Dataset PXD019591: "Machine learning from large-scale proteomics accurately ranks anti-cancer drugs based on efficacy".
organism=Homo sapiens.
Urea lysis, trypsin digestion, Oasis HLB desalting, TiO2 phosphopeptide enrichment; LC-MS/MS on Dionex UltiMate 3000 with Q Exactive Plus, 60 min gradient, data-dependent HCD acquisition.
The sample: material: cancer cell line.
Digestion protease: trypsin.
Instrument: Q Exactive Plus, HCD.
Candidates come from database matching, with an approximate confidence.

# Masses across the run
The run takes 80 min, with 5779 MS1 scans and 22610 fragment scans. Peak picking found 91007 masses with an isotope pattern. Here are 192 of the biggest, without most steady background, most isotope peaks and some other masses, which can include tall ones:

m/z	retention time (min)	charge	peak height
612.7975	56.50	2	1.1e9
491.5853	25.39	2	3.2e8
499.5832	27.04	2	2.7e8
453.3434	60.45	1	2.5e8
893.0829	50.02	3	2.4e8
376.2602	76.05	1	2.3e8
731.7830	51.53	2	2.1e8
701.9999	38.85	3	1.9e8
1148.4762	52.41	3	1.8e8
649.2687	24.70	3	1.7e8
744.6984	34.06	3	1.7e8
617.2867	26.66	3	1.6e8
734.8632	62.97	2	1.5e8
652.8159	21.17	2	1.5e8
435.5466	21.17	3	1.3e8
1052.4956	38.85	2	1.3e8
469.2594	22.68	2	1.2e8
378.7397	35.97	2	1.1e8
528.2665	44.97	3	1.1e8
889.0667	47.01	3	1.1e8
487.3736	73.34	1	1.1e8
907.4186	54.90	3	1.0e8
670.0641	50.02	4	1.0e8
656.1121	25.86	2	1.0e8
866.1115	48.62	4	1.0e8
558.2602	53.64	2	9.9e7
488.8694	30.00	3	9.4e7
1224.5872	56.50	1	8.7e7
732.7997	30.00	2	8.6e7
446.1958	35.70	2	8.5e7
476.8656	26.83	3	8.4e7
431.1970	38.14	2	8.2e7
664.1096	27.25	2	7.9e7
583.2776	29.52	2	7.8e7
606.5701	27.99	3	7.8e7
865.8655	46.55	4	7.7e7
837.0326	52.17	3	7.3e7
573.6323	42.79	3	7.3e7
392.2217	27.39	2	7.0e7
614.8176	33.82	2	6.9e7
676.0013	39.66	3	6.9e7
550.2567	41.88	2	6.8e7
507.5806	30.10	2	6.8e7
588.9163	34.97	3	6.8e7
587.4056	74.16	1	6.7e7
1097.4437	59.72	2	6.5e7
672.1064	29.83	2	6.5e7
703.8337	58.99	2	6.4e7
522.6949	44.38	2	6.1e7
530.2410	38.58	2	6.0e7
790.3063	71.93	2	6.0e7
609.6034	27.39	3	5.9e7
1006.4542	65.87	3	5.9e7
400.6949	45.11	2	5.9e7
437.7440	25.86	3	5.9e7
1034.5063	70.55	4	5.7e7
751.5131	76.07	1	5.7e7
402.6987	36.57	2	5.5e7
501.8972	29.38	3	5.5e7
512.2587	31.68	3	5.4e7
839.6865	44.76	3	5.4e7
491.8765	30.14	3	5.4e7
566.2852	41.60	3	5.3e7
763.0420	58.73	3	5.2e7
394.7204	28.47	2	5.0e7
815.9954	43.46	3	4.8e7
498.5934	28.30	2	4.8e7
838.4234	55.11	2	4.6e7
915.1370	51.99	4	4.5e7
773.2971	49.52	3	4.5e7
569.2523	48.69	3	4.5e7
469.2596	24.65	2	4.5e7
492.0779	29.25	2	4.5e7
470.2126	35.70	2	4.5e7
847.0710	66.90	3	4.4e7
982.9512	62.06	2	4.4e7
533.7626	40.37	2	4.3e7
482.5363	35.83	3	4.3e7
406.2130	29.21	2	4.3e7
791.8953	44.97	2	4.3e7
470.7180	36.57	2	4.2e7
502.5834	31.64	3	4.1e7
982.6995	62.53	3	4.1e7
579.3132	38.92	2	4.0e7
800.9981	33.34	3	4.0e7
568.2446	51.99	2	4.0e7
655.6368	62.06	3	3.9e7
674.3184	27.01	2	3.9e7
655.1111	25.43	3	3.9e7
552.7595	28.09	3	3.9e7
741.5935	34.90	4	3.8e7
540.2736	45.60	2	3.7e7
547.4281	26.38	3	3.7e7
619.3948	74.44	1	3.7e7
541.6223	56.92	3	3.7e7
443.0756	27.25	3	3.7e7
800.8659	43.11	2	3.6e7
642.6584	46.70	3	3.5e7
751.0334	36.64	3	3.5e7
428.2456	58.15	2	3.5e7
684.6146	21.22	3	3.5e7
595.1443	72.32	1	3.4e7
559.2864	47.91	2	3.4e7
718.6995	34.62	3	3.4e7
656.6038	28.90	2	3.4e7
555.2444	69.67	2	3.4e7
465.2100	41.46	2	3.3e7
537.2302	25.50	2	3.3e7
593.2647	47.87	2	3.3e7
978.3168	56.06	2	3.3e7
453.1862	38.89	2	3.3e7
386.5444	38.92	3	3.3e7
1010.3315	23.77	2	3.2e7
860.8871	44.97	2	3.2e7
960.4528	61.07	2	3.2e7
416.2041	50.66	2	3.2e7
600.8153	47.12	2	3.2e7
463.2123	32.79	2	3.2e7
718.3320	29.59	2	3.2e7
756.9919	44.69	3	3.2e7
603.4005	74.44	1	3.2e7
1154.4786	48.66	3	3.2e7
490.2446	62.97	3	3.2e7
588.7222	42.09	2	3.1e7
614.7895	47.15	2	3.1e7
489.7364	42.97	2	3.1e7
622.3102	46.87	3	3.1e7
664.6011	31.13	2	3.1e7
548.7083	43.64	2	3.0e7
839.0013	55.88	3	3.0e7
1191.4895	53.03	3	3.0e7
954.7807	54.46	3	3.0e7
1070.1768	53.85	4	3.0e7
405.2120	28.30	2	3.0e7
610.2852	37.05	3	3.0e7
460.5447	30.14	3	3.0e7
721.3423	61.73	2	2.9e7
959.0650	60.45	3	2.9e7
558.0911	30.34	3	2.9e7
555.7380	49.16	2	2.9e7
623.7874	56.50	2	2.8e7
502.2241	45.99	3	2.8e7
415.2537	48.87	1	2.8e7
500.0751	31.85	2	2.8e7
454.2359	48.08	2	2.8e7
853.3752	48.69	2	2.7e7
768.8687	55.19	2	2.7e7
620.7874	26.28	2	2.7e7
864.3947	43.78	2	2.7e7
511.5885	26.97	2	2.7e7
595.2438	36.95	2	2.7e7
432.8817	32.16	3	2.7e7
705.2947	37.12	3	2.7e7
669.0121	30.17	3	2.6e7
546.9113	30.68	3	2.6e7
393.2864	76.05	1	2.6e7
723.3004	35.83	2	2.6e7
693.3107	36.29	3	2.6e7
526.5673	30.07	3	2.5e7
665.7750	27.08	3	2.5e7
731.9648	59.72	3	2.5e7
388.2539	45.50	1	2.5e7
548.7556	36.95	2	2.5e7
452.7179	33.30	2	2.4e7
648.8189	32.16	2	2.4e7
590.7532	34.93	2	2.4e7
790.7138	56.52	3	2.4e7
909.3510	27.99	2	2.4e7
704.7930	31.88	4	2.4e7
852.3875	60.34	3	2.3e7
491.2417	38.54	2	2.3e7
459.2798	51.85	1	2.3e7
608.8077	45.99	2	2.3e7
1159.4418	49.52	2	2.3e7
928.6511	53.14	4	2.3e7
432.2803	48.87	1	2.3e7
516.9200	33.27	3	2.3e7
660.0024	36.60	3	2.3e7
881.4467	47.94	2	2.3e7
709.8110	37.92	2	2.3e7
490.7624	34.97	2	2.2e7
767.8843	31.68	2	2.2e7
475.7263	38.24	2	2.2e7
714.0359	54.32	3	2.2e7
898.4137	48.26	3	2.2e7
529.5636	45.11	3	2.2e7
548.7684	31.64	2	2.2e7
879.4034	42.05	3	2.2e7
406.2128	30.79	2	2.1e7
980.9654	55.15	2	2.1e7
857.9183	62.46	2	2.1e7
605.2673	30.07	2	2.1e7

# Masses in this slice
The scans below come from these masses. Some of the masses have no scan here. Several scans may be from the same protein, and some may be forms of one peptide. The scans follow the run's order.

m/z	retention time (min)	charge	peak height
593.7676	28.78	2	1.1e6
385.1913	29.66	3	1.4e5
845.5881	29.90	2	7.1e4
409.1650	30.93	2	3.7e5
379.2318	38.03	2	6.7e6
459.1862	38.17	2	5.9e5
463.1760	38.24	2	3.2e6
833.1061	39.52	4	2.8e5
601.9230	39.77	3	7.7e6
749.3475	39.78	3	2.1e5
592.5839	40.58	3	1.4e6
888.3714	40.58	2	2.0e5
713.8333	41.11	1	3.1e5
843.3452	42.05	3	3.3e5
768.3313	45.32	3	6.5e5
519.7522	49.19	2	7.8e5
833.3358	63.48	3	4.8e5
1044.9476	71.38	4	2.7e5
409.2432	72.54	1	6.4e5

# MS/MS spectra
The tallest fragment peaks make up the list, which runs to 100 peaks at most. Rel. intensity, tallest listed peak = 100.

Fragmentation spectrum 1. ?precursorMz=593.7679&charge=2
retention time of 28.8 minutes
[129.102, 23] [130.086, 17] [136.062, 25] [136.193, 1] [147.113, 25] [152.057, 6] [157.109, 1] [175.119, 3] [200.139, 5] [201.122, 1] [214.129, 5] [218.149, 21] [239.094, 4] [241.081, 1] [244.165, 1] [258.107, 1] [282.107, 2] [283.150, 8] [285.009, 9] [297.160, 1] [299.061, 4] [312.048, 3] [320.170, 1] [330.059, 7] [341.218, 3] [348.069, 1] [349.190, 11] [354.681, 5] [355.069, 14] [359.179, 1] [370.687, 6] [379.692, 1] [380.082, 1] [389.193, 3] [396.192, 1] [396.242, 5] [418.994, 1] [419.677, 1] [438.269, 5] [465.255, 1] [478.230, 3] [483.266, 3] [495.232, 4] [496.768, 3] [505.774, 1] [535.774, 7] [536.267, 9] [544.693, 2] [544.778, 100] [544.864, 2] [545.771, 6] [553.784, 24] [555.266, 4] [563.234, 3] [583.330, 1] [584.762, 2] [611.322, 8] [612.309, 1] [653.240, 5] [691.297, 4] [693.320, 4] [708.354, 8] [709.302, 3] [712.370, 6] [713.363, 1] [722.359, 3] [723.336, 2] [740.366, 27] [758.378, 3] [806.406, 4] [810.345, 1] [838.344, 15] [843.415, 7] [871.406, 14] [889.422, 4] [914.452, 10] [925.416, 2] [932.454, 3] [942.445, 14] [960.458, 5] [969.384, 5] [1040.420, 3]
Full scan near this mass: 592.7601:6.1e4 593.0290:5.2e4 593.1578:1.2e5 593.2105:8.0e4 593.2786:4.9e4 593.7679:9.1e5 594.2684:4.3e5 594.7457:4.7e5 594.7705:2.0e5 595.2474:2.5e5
Candidate peptides:
1. RGS[Phospho]LSQEMAK, 0.99
From: Biorientation of chromosomes in cell division protein 1-like 1 (BOD1L1, Q8NFC6)
Labelled peaks:
mz,ion
129.102,y1-H2O
130.086,y1-NH3
147.113,y1
200.139,y2-H2O
201.122,y2-NH3
214.129,b2
218.149,y2
258.107,int(QE)
283.150,b3-H3PO4
349.190,y3
370.687,b7-H3PO4++
419.677,b7++
478.230,y4
483.266,b5-H3PO4
544.778,precursor-H3PO4++
563.234,b5-H2O
584.762,precursor-H2O++
611.322,b6-H3PO4
691.297,b6-H2O
693.320,y6
709.302,b6
740.366,b7-H3PO4
806.406,y7
810.345,a7
838.344,b7
871.406,b8-H3PO4
932.454,y9-H3PO4
942.445,b9-H3PO4
969.384,b8
1040.420,b9

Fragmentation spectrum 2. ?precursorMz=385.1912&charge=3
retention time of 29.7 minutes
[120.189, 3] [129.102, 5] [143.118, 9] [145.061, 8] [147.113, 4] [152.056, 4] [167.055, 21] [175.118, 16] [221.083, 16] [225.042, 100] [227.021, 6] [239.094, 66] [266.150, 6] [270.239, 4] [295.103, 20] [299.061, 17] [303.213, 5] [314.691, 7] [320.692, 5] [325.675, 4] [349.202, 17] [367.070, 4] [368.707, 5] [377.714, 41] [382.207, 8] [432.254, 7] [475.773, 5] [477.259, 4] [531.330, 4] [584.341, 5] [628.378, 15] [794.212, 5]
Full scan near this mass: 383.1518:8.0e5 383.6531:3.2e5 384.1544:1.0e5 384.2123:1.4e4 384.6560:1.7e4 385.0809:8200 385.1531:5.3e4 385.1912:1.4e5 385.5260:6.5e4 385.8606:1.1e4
Candidate peptides:
1. SGITS[Phospho]PVEKR, 0.98
From: Histone-lysine N-methyltransferase 2D (KMT2D, O14686)
Labelled peaks:
mz,ion
145.061,b2
175.118,y1
303.213,y2
314.691,y5++
349.202,y6-H3PO4++
432.254,y3
628.378,y5

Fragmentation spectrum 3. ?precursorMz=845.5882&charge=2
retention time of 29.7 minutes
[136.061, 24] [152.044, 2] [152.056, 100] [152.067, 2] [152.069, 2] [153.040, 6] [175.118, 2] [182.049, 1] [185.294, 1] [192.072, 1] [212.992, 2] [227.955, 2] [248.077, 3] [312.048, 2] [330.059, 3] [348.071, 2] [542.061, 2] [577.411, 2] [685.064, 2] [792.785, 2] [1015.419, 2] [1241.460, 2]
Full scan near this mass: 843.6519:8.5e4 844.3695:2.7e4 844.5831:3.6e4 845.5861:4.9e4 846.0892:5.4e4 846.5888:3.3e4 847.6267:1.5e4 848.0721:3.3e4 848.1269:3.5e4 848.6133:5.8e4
Candidate peptides: no confident match

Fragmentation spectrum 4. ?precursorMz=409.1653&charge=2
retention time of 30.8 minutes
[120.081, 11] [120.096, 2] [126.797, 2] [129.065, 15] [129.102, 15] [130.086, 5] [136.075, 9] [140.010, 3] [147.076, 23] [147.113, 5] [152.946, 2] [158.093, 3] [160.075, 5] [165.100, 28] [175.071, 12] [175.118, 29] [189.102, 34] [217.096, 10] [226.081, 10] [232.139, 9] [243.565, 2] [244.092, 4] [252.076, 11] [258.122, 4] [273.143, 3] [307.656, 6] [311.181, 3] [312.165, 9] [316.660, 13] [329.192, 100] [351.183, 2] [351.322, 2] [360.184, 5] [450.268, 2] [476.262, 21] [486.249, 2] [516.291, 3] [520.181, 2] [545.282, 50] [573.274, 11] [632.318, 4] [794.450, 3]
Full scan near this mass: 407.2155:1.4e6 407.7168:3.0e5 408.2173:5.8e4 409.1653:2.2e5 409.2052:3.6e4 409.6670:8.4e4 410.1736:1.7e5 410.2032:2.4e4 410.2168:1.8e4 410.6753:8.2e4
Candidate peptides:
1. SSS[Phospho]FPGR, 0.99
From: Histone-lysine N-methyltransferase 2D (KMT2D, O14686)
Labelled peaks:
mz,ion
120.081,F immonium
147.076,a2
158.093,y1-NH3
175.071,b2
175.118,y1
232.139,y2
244.092,b3-H3PO4
273.143,y5-H3PO4++
311.181,y3-H2O
312.165,y3-NH3
316.660,y6-H3PO4++
329.192,y3
476.262,y4
545.282,y5-H3PO4
632.318,y6-H3PO4

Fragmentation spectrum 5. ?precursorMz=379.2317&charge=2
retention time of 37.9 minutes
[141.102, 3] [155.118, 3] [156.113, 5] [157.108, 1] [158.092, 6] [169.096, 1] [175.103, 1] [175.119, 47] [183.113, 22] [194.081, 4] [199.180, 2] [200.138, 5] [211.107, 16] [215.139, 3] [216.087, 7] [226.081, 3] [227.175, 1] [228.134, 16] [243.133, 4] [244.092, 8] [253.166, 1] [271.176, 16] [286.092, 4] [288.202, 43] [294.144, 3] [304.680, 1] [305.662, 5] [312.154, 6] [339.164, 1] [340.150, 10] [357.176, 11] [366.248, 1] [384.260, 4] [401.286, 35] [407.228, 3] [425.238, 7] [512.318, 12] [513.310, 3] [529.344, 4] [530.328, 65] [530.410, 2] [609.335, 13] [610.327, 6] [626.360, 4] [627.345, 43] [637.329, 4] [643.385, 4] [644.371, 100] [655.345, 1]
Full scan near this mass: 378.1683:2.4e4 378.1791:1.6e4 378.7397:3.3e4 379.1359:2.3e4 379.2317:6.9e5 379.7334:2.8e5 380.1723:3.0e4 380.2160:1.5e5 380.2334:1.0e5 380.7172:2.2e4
Candidate peptides:
1. IGGELRI, 0.98
From: Protein LRATD2 (LRATD2, Q96KN1)
Labelled peaks:
mz,ion
200.138,a3
215.139,int(EL-CO)
226.081,int(GGE-H2O)
228.134,b3
243.133,int(EL)
244.092,int(GGE)
271.176,y2-NH3
288.202,y2
304.680,b6-H2O++
339.164,b4-H2O
357.176,b4
384.260,y3-NH3
401.286,y3
512.318,y4-H2O
530.328,y4
609.335,b6-NH3
626.360,b6
627.345,y6-NH3
644.371,y6

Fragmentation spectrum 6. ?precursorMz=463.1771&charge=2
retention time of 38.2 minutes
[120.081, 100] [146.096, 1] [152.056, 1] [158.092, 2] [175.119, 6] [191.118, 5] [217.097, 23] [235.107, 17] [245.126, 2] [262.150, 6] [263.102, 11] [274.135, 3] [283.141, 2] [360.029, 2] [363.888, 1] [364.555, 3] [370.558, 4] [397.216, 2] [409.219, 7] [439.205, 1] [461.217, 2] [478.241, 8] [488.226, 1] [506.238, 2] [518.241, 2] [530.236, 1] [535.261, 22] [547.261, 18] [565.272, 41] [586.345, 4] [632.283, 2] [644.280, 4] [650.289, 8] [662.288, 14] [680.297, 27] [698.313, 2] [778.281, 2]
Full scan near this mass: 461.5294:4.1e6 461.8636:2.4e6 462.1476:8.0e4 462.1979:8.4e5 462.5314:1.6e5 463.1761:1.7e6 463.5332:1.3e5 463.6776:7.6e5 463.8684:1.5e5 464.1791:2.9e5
Candidate peptides:
1. FDSS[Phospho]FSR, 0.90
2. FDS[Phospho]SFSR, 0.05
The fragments leave the site open.
From: Zinc finger protein 22 (ZNF22, P17026)
Labelled peaks for the first candidate:
mz,ion
120.081,F immonium
158.092,y1-NH3
175.119,y1
235.107,a2
245.126,y2-NH3
262.150,y2
263.102,b2
283.141,y5-H3PO4++
409.219,y3
478.241,y4-H3PO4
565.272,y5-H3PO4
680.297,y6-H3PO4
778.281,y6

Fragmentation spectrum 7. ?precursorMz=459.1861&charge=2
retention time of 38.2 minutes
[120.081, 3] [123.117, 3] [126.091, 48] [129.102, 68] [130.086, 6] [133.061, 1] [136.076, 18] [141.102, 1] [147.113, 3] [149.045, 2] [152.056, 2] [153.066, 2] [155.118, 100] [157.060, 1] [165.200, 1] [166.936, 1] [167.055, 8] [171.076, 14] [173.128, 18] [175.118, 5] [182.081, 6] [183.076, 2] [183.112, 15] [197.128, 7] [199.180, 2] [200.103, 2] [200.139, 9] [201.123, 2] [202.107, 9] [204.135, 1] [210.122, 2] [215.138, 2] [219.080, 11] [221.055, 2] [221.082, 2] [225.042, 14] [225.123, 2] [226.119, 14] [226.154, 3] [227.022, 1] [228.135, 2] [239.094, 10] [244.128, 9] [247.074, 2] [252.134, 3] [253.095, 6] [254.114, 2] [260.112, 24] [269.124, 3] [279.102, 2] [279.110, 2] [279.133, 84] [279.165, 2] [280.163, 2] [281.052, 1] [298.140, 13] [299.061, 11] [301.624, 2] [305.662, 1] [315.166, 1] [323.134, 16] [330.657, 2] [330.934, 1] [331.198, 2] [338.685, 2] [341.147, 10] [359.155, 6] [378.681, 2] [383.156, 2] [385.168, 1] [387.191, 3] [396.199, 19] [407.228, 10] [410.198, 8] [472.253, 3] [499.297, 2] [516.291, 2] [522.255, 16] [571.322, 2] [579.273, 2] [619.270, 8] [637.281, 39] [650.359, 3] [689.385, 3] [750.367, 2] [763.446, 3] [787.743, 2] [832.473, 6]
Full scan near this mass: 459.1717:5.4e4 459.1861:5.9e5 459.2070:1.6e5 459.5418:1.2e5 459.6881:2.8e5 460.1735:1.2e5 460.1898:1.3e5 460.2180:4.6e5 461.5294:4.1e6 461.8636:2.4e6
Candidate peptides:
1. S[Phospho]LDDKPY, 0.99
From: Zinc finger protein 22 (ZNF22, P17026)
Labelled peaks:
mz,ion
136.076,Y immonium
182.081,y1
183.112,b2-H3PO4
253.095,a2
279.133,y2
298.140,b3-H3PO4
359.155,int(DDK)
407.228,y3
410.198,precursor-H3PO4++
522.255,y4
619.270,y5-H2O
637.281,y5
750.367,y6

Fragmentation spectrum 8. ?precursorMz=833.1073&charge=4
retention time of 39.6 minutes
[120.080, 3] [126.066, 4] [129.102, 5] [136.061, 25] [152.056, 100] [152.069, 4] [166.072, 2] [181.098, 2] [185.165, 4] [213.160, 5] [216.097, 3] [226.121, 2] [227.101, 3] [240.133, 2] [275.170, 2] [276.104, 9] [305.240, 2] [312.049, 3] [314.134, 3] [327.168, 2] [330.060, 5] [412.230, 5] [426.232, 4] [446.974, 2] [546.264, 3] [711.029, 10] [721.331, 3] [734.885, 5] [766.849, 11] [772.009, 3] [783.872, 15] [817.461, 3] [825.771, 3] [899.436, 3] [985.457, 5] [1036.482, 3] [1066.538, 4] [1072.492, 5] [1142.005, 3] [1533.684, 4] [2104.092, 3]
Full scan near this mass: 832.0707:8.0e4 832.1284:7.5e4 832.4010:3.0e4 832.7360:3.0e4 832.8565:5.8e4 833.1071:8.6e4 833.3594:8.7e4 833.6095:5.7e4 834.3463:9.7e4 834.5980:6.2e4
Candidate peptides:
1. TNSDSALHQSTM[Oxidation]T[Phospho]PTQPESFSSGSQDVHQK isolated at M+1, 0.20
2. TNSDS[Phospho]ALHQSTM[Oxidation]TPTQPESFSSGSQDVHQK isolated at M+1, 0.10
3. TNS[Phospho]DSALHQSTM[Oxidation]TPTQPESFSSGSQDVHQK isolated at M+1, 0.10
4. TNSDSALHQS[Phospho]TM[Oxidation]TPTQPESFSSGSQDVHQK isolated at M+1, 0.10
5. something unlisted, 0.50
The fragments leave the site open.
From: CREB-regulated transcription coactivator 1 (CRTC1, Q6UUV9), if the peptide is right
Labelled peaks for the first candidate:
mz,ion
120.080,F immonium
129.102,y1-H2O
216.097,b2
275.170,y2
412.230,y3
766.849,y14++
985.457,y9
1072.492,y10

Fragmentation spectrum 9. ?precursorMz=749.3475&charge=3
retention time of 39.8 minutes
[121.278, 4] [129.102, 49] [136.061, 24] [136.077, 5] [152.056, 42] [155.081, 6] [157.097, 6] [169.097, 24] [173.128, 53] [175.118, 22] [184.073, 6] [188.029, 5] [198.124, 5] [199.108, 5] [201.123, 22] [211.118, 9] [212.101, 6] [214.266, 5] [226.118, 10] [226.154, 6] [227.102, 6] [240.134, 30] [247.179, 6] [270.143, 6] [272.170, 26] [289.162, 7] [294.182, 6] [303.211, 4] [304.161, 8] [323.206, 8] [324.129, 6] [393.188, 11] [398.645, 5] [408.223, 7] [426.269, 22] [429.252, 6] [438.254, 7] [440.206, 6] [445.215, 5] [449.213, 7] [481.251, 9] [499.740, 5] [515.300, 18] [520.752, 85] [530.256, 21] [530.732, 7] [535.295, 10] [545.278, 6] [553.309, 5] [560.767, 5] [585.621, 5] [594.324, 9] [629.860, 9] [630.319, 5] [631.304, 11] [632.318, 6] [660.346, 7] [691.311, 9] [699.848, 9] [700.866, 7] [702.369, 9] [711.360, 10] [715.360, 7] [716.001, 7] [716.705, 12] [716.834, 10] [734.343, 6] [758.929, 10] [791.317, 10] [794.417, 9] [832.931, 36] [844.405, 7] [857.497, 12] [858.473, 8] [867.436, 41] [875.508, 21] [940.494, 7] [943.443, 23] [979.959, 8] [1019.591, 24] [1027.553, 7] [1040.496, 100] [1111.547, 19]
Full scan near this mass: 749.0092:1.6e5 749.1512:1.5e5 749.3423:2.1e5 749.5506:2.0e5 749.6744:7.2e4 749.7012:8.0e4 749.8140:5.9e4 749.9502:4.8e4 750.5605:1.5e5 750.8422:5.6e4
Candidate peptides:
1. SLSS[Phospho]TGSLPSHAPPSEDAATPR isolated at M+1, 0.25
2. SLS[Phospho]STGSLPSHAPPSEDAATPR isolated at M+1, 0.25
3. SLSSTGS[Phospho]LPSHAPPSEDAATPR isolated at M+1, 0.20
4. SLSST[Phospho]GSLPSHAPPSEDAATPR isolated at M+1, 0.10
5. something unlisted, 0.20
The fragments leave the site open.
From: Isoform 6 of Rho GTPase-activating protein 7 (DLC1, Q96QB1-6) (or a close relative)
Labelled peaks for the first candidate:
mz,ion
173.128,a2
175.118,y1
201.123,b2
270.143,b3-H2O
272.170,y2
393.188,int(PSHA)
520.752,y10++
630.319,y6
691.311,b14-H2O++
715.360,b8-H3PO4
943.443,y9
1040.496,y10

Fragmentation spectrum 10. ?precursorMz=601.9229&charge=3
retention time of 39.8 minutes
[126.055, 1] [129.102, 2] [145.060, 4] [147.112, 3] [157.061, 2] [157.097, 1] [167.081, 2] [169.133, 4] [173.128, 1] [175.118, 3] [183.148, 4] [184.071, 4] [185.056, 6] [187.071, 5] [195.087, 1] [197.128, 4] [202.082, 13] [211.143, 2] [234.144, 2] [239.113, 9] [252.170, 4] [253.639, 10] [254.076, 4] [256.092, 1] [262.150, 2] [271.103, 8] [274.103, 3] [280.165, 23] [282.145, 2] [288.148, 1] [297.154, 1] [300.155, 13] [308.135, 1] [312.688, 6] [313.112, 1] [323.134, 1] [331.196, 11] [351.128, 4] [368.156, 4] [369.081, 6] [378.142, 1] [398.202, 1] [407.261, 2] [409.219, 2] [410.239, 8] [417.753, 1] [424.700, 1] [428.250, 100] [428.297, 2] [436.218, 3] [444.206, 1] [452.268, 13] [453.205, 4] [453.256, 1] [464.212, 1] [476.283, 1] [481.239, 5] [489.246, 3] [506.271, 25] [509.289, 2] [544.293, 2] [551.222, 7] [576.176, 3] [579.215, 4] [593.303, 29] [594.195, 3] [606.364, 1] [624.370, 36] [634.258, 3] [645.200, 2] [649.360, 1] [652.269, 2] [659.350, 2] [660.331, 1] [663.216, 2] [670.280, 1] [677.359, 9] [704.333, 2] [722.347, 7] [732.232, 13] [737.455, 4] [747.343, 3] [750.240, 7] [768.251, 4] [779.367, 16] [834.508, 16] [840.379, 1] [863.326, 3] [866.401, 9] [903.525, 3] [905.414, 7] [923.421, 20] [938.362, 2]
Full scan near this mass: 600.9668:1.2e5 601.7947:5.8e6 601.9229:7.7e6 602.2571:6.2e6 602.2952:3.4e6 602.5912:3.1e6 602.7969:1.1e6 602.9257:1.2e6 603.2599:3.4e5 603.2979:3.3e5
Candidate peptides:
1. THS[Phospho]TSSSLGSGESPFSR, 0.80
2. THSTS[Phospho]SSLGSGESPFSR, 0.10
3. THST[Phospho]SSSLGSGESPFSR, 0.10
The fragments leave the site open.
From: Protein NDRG3 (NDRG3, Q9UGV2)
Labelled peaks for the first candidate:
mz,ion
175.118,y1
184.071,int(GSG-H2O)
202.082,int(GSG)
239.113,b2
253.639,y4++
256.092,int(SGE-H2O)
262.150,y2
274.103,int(SGE)
288.148,y5-H2O++
297.154,y5++
308.135,b3-H3PO4
409.219,y3
424.700,y8-H2O++
453.205,y9-H2O++
464.212,b10-H3PO4++
489.246,y4-NH3
506.271,y4
576.176,b5-H2O
593.303,y5
594.195,b5
663.216,b6-H2O
670.280,b7-H3PO4
704.333,y6-H2O
722.347,y6
750.240,b7-H2O
768.251,b7
779.367,y7
840.379,b9-H3PO4
863.326,b8-H2O
866.401,y8
905.414,y9-H2O
923.421,y9
938.362,b9

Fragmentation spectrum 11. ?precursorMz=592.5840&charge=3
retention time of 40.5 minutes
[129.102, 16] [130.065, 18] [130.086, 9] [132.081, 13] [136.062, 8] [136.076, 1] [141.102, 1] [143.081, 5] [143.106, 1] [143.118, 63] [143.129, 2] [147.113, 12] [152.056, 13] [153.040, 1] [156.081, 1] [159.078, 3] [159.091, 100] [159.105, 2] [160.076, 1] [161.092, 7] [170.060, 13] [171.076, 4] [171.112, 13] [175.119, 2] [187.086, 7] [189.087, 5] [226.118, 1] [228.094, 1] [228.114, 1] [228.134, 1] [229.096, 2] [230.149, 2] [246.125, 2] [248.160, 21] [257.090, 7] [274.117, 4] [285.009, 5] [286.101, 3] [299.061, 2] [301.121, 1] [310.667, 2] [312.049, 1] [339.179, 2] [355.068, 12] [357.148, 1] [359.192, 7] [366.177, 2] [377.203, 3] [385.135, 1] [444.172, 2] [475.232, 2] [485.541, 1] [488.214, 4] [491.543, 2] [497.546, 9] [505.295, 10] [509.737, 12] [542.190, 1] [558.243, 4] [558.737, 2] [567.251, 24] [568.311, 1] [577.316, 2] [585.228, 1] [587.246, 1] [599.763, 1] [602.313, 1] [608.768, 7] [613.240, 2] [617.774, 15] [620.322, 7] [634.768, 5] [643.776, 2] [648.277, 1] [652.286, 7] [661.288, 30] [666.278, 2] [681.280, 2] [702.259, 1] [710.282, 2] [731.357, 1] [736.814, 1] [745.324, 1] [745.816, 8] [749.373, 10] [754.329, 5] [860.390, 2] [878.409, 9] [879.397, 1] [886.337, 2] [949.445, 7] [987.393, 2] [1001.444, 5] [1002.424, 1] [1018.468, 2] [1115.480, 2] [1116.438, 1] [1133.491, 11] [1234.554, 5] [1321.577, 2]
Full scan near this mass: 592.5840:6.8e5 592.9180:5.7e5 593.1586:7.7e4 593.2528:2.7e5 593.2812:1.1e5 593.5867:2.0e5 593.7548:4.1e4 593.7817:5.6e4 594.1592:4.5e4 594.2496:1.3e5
Candidate peptides:
1. GLWSTDS[Phospho]AEEDKETK, 0.99
From: M-phase phosphoprotein 8 (MPHOSPH8, Q99549)
Labelled peaks:
mz,ion
129.102,y1-H2O
130.086,y1-NH3
143.118,a2
147.113,y1
159.091,W immonium
161.092,int(ST-CO)
171.076,int(ST-H2O)
171.112,b2
189.087,int(ST)
230.149,y2-H2O
246.125,int(WS-CO)
248.160,y2
274.117,int(WS)
310.667,y5++
339.179,b3-H2O
359.192,y3-H2O
366.177,y6-H2O++
377.203,y3
475.232,y8++
505.295,y4
509.737,y9-H3PO4++
558.737,y9++
567.251,y10-H3PO4++
602.313,y5-H2O
617.774,y11-H3PO4++
620.322,y5
661.288,y12-H3PO4++
710.282,y12++
731.357,y6-H2O
749.373,y6
754.329,y13-H3PO4++
860.390,y7-H2O
878.409,y7
949.445,y8
1018.468,y9-H3PO4
1116.438,y9
1133.491,y10-H3PO4
1234.554,y11-H3PO4
1321.577,y12-H3PO4

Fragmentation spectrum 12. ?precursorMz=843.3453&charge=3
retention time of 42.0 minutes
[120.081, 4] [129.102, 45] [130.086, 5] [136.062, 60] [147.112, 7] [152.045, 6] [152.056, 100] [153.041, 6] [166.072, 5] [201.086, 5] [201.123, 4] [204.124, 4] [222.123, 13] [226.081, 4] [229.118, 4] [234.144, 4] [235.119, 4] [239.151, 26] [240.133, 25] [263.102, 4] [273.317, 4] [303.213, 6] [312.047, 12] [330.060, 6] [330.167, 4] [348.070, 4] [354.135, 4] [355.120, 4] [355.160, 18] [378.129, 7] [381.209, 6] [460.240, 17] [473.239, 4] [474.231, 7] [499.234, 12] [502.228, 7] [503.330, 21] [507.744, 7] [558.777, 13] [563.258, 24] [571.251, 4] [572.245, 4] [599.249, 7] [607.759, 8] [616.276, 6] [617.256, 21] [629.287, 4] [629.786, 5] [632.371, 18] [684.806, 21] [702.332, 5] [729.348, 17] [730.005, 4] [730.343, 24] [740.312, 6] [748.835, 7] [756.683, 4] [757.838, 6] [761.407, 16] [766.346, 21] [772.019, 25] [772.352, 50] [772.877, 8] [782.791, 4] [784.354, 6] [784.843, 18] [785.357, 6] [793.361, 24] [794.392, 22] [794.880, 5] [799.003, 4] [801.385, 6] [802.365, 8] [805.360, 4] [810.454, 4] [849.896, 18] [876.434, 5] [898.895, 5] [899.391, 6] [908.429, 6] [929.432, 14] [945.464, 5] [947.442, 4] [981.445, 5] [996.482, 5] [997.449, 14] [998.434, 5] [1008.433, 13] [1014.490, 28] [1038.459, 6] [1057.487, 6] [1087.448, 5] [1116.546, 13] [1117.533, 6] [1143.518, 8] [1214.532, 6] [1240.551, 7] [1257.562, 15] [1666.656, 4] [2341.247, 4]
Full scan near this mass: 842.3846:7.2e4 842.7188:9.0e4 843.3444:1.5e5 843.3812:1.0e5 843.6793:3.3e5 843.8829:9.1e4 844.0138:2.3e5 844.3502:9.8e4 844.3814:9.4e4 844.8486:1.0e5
Candidate peptides:
1. QKDFDIAEQNES[Phospho]S[Phospho]DEESLRK, 0.99
From: DnaJ homolog subfamily C member 1 (DNAJC1, Q96KC8)
Labelled peaks:
mz,ion
120.081,b2-H2O++
129.102,y1-H2O
130.086,y1-NH3
147.112,y1
239.151,b2-H2O
240.133,b2-NH3
303.213,y2
330.167,int(ESL)
355.160,b3-NH3
378.129,int(DFD)
381.209,y6++
473.239,y8-H3PO4++
474.231,b8++
502.228,b4-NH3
503.330,y4
616.276,b5-H2O
617.256,b5-NH3
632.371,y5
729.348,b6-H2O
730.343,b6-NH3
761.407,y6
801.385,b7-NH3
876.434,y7
898.895,y15-H3PO4++
899.391,y15-H3PO4++ isotope
929.432,b8-H2O
945.464,y8-H3PO4
947.442,b8
1057.487,b9-H2O
1087.448,y18-H3PO4++

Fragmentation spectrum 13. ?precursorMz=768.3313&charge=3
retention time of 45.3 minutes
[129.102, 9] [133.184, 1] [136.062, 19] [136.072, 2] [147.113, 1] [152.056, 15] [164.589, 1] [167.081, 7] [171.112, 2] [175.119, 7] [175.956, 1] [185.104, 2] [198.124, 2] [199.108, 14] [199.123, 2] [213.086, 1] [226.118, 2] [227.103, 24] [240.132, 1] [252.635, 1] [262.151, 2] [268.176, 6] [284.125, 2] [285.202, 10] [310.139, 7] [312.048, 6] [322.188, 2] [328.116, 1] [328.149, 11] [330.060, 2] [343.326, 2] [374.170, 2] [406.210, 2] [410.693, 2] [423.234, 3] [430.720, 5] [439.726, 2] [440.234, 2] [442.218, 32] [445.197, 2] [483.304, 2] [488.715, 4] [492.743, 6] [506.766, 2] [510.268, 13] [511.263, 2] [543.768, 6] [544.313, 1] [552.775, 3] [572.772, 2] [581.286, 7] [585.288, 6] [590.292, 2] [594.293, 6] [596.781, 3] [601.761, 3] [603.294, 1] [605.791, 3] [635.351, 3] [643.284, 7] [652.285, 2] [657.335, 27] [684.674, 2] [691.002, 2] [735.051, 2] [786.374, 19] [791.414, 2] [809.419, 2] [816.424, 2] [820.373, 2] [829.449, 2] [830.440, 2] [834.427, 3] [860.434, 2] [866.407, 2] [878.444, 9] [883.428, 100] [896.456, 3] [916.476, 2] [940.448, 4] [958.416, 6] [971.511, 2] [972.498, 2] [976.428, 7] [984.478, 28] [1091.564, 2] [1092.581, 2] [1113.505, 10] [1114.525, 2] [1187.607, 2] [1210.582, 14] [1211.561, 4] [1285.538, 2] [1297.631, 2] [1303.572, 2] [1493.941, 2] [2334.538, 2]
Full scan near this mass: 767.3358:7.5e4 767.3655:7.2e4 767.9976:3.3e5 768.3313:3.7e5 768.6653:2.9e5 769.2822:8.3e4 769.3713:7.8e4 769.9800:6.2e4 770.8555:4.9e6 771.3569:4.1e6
Candidate peptides:
1. KRPTS[Phospho]TS[Phospho]SSPETPEFSTFR isolated at M+1, 0.35
2. KRPTS[Phospho]TSSS[Phospho]PETPEFSTFR isolated at M+1, 0.15
3. KRPTST[Phospho]S[Phospho]SSPETPEFSTFR isolated at M+1, 0.10
4. KRPTS[Phospho]T[Phospho]SSSPETPEFSTFR isolated at M+1, 0.10
5. something unlisted, 0.30
The fragments leave the site open.
From: Protein HIDE1 (HIDE1, A8MVS5), if the peptide is right
Labelled peaks for the first candidate:
mz,ion
171.112,int(PT-CO)
175.119,y1
199.108,int(PT)
227.103,int(PE)
268.176,b2-NH3
285.202,b2
310.139,int(PET-H2O)
322.188,y2
328.149,int(PET)
374.170,int(PEF)
406.210,y3-NH3
410.693,b7-H3PO4++
423.234,y3
442.218,y7++
483.304,b4
492.743,y8++
510.268,y4
596.781,y10-H2O++
605.791,y10++
657.335,y5
786.374,y6
820.373,b7-H3PO4
866.407,y7-NH3
883.428,y7
984.478,y8
1210.582,y10

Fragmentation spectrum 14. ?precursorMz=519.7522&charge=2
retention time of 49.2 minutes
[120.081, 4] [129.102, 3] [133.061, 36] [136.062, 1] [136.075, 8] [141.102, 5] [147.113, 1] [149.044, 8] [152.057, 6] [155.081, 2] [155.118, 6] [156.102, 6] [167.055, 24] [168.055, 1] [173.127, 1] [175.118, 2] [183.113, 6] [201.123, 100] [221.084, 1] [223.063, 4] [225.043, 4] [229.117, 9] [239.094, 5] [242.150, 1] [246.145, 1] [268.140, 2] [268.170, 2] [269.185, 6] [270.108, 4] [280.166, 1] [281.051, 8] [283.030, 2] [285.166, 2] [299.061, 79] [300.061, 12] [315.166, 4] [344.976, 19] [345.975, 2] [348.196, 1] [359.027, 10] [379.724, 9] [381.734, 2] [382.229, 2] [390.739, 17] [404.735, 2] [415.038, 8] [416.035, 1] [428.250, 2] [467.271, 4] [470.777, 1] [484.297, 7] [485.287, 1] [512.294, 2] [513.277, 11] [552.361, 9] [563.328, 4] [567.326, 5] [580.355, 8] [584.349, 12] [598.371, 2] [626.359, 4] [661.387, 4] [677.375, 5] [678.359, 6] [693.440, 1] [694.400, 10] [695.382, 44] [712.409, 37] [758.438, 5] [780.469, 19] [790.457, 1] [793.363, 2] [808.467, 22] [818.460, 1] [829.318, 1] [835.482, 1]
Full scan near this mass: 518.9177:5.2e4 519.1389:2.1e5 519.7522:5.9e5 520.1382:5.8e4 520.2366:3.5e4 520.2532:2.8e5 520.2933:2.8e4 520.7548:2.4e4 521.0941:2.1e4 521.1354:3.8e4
Candidate peptides:
1. DIQRLS[Phospho]LN, 0.99
From: M-phase phosphoprotein 8 (MPHOSPH8, Q99549)
Labelled peaks:
mz,ion
133.061,y1
201.123,a2
229.117,b2
242.150,int(IQ)
246.145,y2
285.166,int(QR)
315.166,y3-H3PO4
348.196,b6-H3PO4++
404.735,b7-H3PO4++
428.250,y4-H3PO4
513.277,b4
584.349,y5-H3PO4
598.371,a5
626.359,b5
695.382,b6-H3PO4
712.409,y6-H3PO4
793.363,b6
808.467,b7-H3PO4

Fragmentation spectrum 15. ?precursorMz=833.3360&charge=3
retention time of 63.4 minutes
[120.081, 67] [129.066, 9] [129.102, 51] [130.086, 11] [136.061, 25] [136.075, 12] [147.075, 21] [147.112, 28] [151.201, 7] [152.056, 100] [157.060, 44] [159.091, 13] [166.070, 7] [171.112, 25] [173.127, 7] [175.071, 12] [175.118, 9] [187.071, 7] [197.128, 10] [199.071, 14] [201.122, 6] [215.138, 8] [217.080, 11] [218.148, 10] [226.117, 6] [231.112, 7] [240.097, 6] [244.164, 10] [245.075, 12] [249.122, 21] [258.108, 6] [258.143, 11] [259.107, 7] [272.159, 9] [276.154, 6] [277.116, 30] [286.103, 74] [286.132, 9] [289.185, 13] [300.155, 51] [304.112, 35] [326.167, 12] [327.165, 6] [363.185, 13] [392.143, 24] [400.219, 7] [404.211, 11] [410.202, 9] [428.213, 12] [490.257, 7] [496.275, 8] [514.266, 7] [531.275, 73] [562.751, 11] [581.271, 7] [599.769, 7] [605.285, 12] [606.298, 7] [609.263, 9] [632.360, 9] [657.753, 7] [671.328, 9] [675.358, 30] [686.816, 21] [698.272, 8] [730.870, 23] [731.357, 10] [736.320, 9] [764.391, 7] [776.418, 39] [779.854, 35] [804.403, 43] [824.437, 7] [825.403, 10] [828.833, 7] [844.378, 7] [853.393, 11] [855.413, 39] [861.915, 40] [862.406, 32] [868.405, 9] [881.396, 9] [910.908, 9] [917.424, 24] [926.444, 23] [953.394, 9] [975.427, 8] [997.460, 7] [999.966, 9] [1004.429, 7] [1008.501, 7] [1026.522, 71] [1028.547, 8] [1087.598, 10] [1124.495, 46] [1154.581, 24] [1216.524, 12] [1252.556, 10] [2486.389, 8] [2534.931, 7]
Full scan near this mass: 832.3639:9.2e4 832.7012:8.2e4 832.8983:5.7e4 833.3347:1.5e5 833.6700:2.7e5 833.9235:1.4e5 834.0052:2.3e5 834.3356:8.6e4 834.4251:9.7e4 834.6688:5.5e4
Candidate peptides:
1. SSEFEDFWRPPS[Phospho]PSAS[Phospho]PASEK, 0.98
From: Zinc finger protein Gfi-1 (GFI1, Q99684)
Labelled peaks:
mz,ion
120.081,F immonium
129.102,y1-H2O
130.086,y1-NH3
147.075,a2
147.112,y1
157.060,b2-H2O
159.091,W immonium
175.071,b2
258.143,y2-H2O
276.154,y2
286.103,b3-H2O
304.112,b3
363.185,y3
392.143,int(FED)
428.213,y9-H3PO4++
490.257,int(FWR)
531.275,y5
657.753,y12++
671.328,y7-H3PO4
686.816,y13-H3PO4++
698.272,y6
779.854,y14-H3PO4++
828.833,y14++
853.393,y15-H3PO4++
855.413,y9-H3PO4
953.394,y9
975.427,y17-H3PO4++
1216.524,y12-H3PO4

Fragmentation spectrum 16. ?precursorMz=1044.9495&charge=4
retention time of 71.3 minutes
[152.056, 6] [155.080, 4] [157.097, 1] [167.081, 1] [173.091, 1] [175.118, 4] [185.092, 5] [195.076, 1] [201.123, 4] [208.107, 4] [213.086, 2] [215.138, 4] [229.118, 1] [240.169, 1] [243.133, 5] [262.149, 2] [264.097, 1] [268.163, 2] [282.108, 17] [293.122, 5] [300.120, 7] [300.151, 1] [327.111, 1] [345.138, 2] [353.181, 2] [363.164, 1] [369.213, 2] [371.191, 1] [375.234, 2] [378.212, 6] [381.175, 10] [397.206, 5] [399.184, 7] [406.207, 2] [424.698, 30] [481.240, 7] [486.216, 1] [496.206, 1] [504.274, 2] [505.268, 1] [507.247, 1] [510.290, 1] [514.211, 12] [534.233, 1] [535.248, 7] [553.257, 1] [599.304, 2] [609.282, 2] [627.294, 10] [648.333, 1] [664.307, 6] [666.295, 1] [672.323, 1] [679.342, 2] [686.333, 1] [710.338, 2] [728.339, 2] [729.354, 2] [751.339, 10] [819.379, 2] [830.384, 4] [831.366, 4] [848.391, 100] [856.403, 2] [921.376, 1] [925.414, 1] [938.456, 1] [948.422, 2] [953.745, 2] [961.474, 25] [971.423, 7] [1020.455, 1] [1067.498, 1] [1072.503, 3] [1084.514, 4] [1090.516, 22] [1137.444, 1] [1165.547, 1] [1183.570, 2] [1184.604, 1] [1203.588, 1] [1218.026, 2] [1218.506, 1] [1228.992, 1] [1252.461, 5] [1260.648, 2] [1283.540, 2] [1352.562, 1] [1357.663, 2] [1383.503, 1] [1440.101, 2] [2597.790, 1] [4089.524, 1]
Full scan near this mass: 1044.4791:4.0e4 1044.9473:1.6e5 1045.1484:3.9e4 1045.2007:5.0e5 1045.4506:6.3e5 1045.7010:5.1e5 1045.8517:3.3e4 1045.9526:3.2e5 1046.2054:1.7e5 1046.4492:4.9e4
Candidate peptides:
1. DPSVDITQDLVDESEEERFDDMSS[Phospho]PGLELPSC[Carbamidomethyl]ELSR, 0.75
2. DPSVDITQDLVDESEEERFDDMS[Phospho]SPGLELPSC[Carbamidomethyl]ELSR, 0.15
3. DPSVDITQDLVDES[Phospho]EEERFDDMSSPGLELPSC[Carbamidomethyl]ELSR, 0.05
The fragments leave the site open.
From: Serine/threonine-protein phosphatase 4 regulatory subunit 3A (PPP4R3A, Q6IN85)
Labelled peaks for the first candidate:
mz,ion
155.080,int(PG)
175.118,y1
185.092,a2
195.076,b2-H2O
201.123,int(LS)
213.086,b2
215.138,int(IT)
229.118,int(DI)
243.133,int(LE)
262.149,y2
268.163,int(PGL)
282.108,b3-H2O
300.120,b3
345.138,int(TQD)
371.191,a4
375.234,y3
381.175,b4-H2O
397.206,int(PGLE)
399.184,b4
424.698,y7++
481.240,y8++
486.216,a5
496.206,b5-H2O
504.274,y4
510.290,int(PGLEL)
514.211,b5
599.304,a6
609.282,b6-H2O
627.294,b6
664.307,y5
679.342,y12++
710.338,b7-H2O
728.339,b7
751.339,y6
830.384,y7-H2O
831.366,y7-NH3
848.391,y7
856.403,b8
961.474,y8
971.423,b9
1020.455,precursor-H3PO4++++
1067.498,b10-NH3
1072.503,y9-H2O
1084.514,b10
1090.516,y9
1183.570,b11
1203.588,y10
1218.026,b21++
1283.540,b22++
1357.663,y12
1440.101,y24++

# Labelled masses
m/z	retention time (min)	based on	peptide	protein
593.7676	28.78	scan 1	RGS[Phospho]LSQEMAK	BOD1L1
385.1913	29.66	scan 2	SGITS[Phospho]PVEKR	KMT2D
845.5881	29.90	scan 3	unknown	-
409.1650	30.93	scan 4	SSS[Phospho]FPGR	KMT2D
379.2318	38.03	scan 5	IGGELRI	LRATD2
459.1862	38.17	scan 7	S[Phospho]LDDKPY	ZNF22
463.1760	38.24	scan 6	FDSS[Phospho]FSR (site uncertain)	ZNF22
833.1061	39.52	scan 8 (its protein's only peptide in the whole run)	TNSDSALHQSTM[Oxidation]T[Phospho]PTQPESFSSGSQDVHQK isolated at M+1 (only a guess)	CRTC1, if the peptide is right (rests on one peptide)
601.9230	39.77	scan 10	THS[Phospho]TSSSLGSGESPFSR (site uncertain)	NDRG3
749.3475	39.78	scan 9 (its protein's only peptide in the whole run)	SLSS[Phospho]TGSLPSHAPPSEDAATPR isolated at M+1 (site uncertain)	DLC1 (or a close relative) (rests on one peptide)
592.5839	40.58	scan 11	GLWSTDS[Phospho]AEEDKETK	MPHOSPH8
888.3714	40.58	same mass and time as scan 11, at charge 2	GLWSTDS[Phospho]AEEDKETK	MPHOSPH8
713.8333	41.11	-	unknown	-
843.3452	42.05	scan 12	QKDFDIAEQNES[Phospho]S[Phospho]DEESLRK	DNAJC1
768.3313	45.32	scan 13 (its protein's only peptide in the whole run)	KRPTS[Phospho]TS[Phospho]SSPETPEFSTFR isolated at M+1 (only a guess)	HIDE1, if the peptide is right (rests on one peptide)
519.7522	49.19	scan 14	DIQRLS[Phospho]LN	MPHOSPH8
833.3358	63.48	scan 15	SSEFEDFWRPPS[Phospho]PSAS[Phospho]PASEK	GFI1
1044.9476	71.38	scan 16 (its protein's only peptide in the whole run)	DPSVDITQDLVDESEEERFDDMSS[Phospho]PGLELPSC[Carbamidomethyl]ELSR (site uncertain)	PPP4R3A (rests on one peptide)
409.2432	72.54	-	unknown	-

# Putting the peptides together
- Scans 2 and 4: 2 peptides of Histone-lysine N-methyltransferase 2D (KMT2D, O14686). These scans cover residues 1305-1311 and 2636-2645 of its 5537 residues.
- Scans 6 and 7: 2 peptides of Zinc finger protein 22 (ZNF22, P17026). These scans cover residues 39-45 and 49-55 of its 224 residues.
- Scans 11 and 14: 2 peptides of M-phase phosphoprotein 8 (MPHOSPH8, Q99549). These scans cover residues 121-128 and 397-411 of its 860 residues.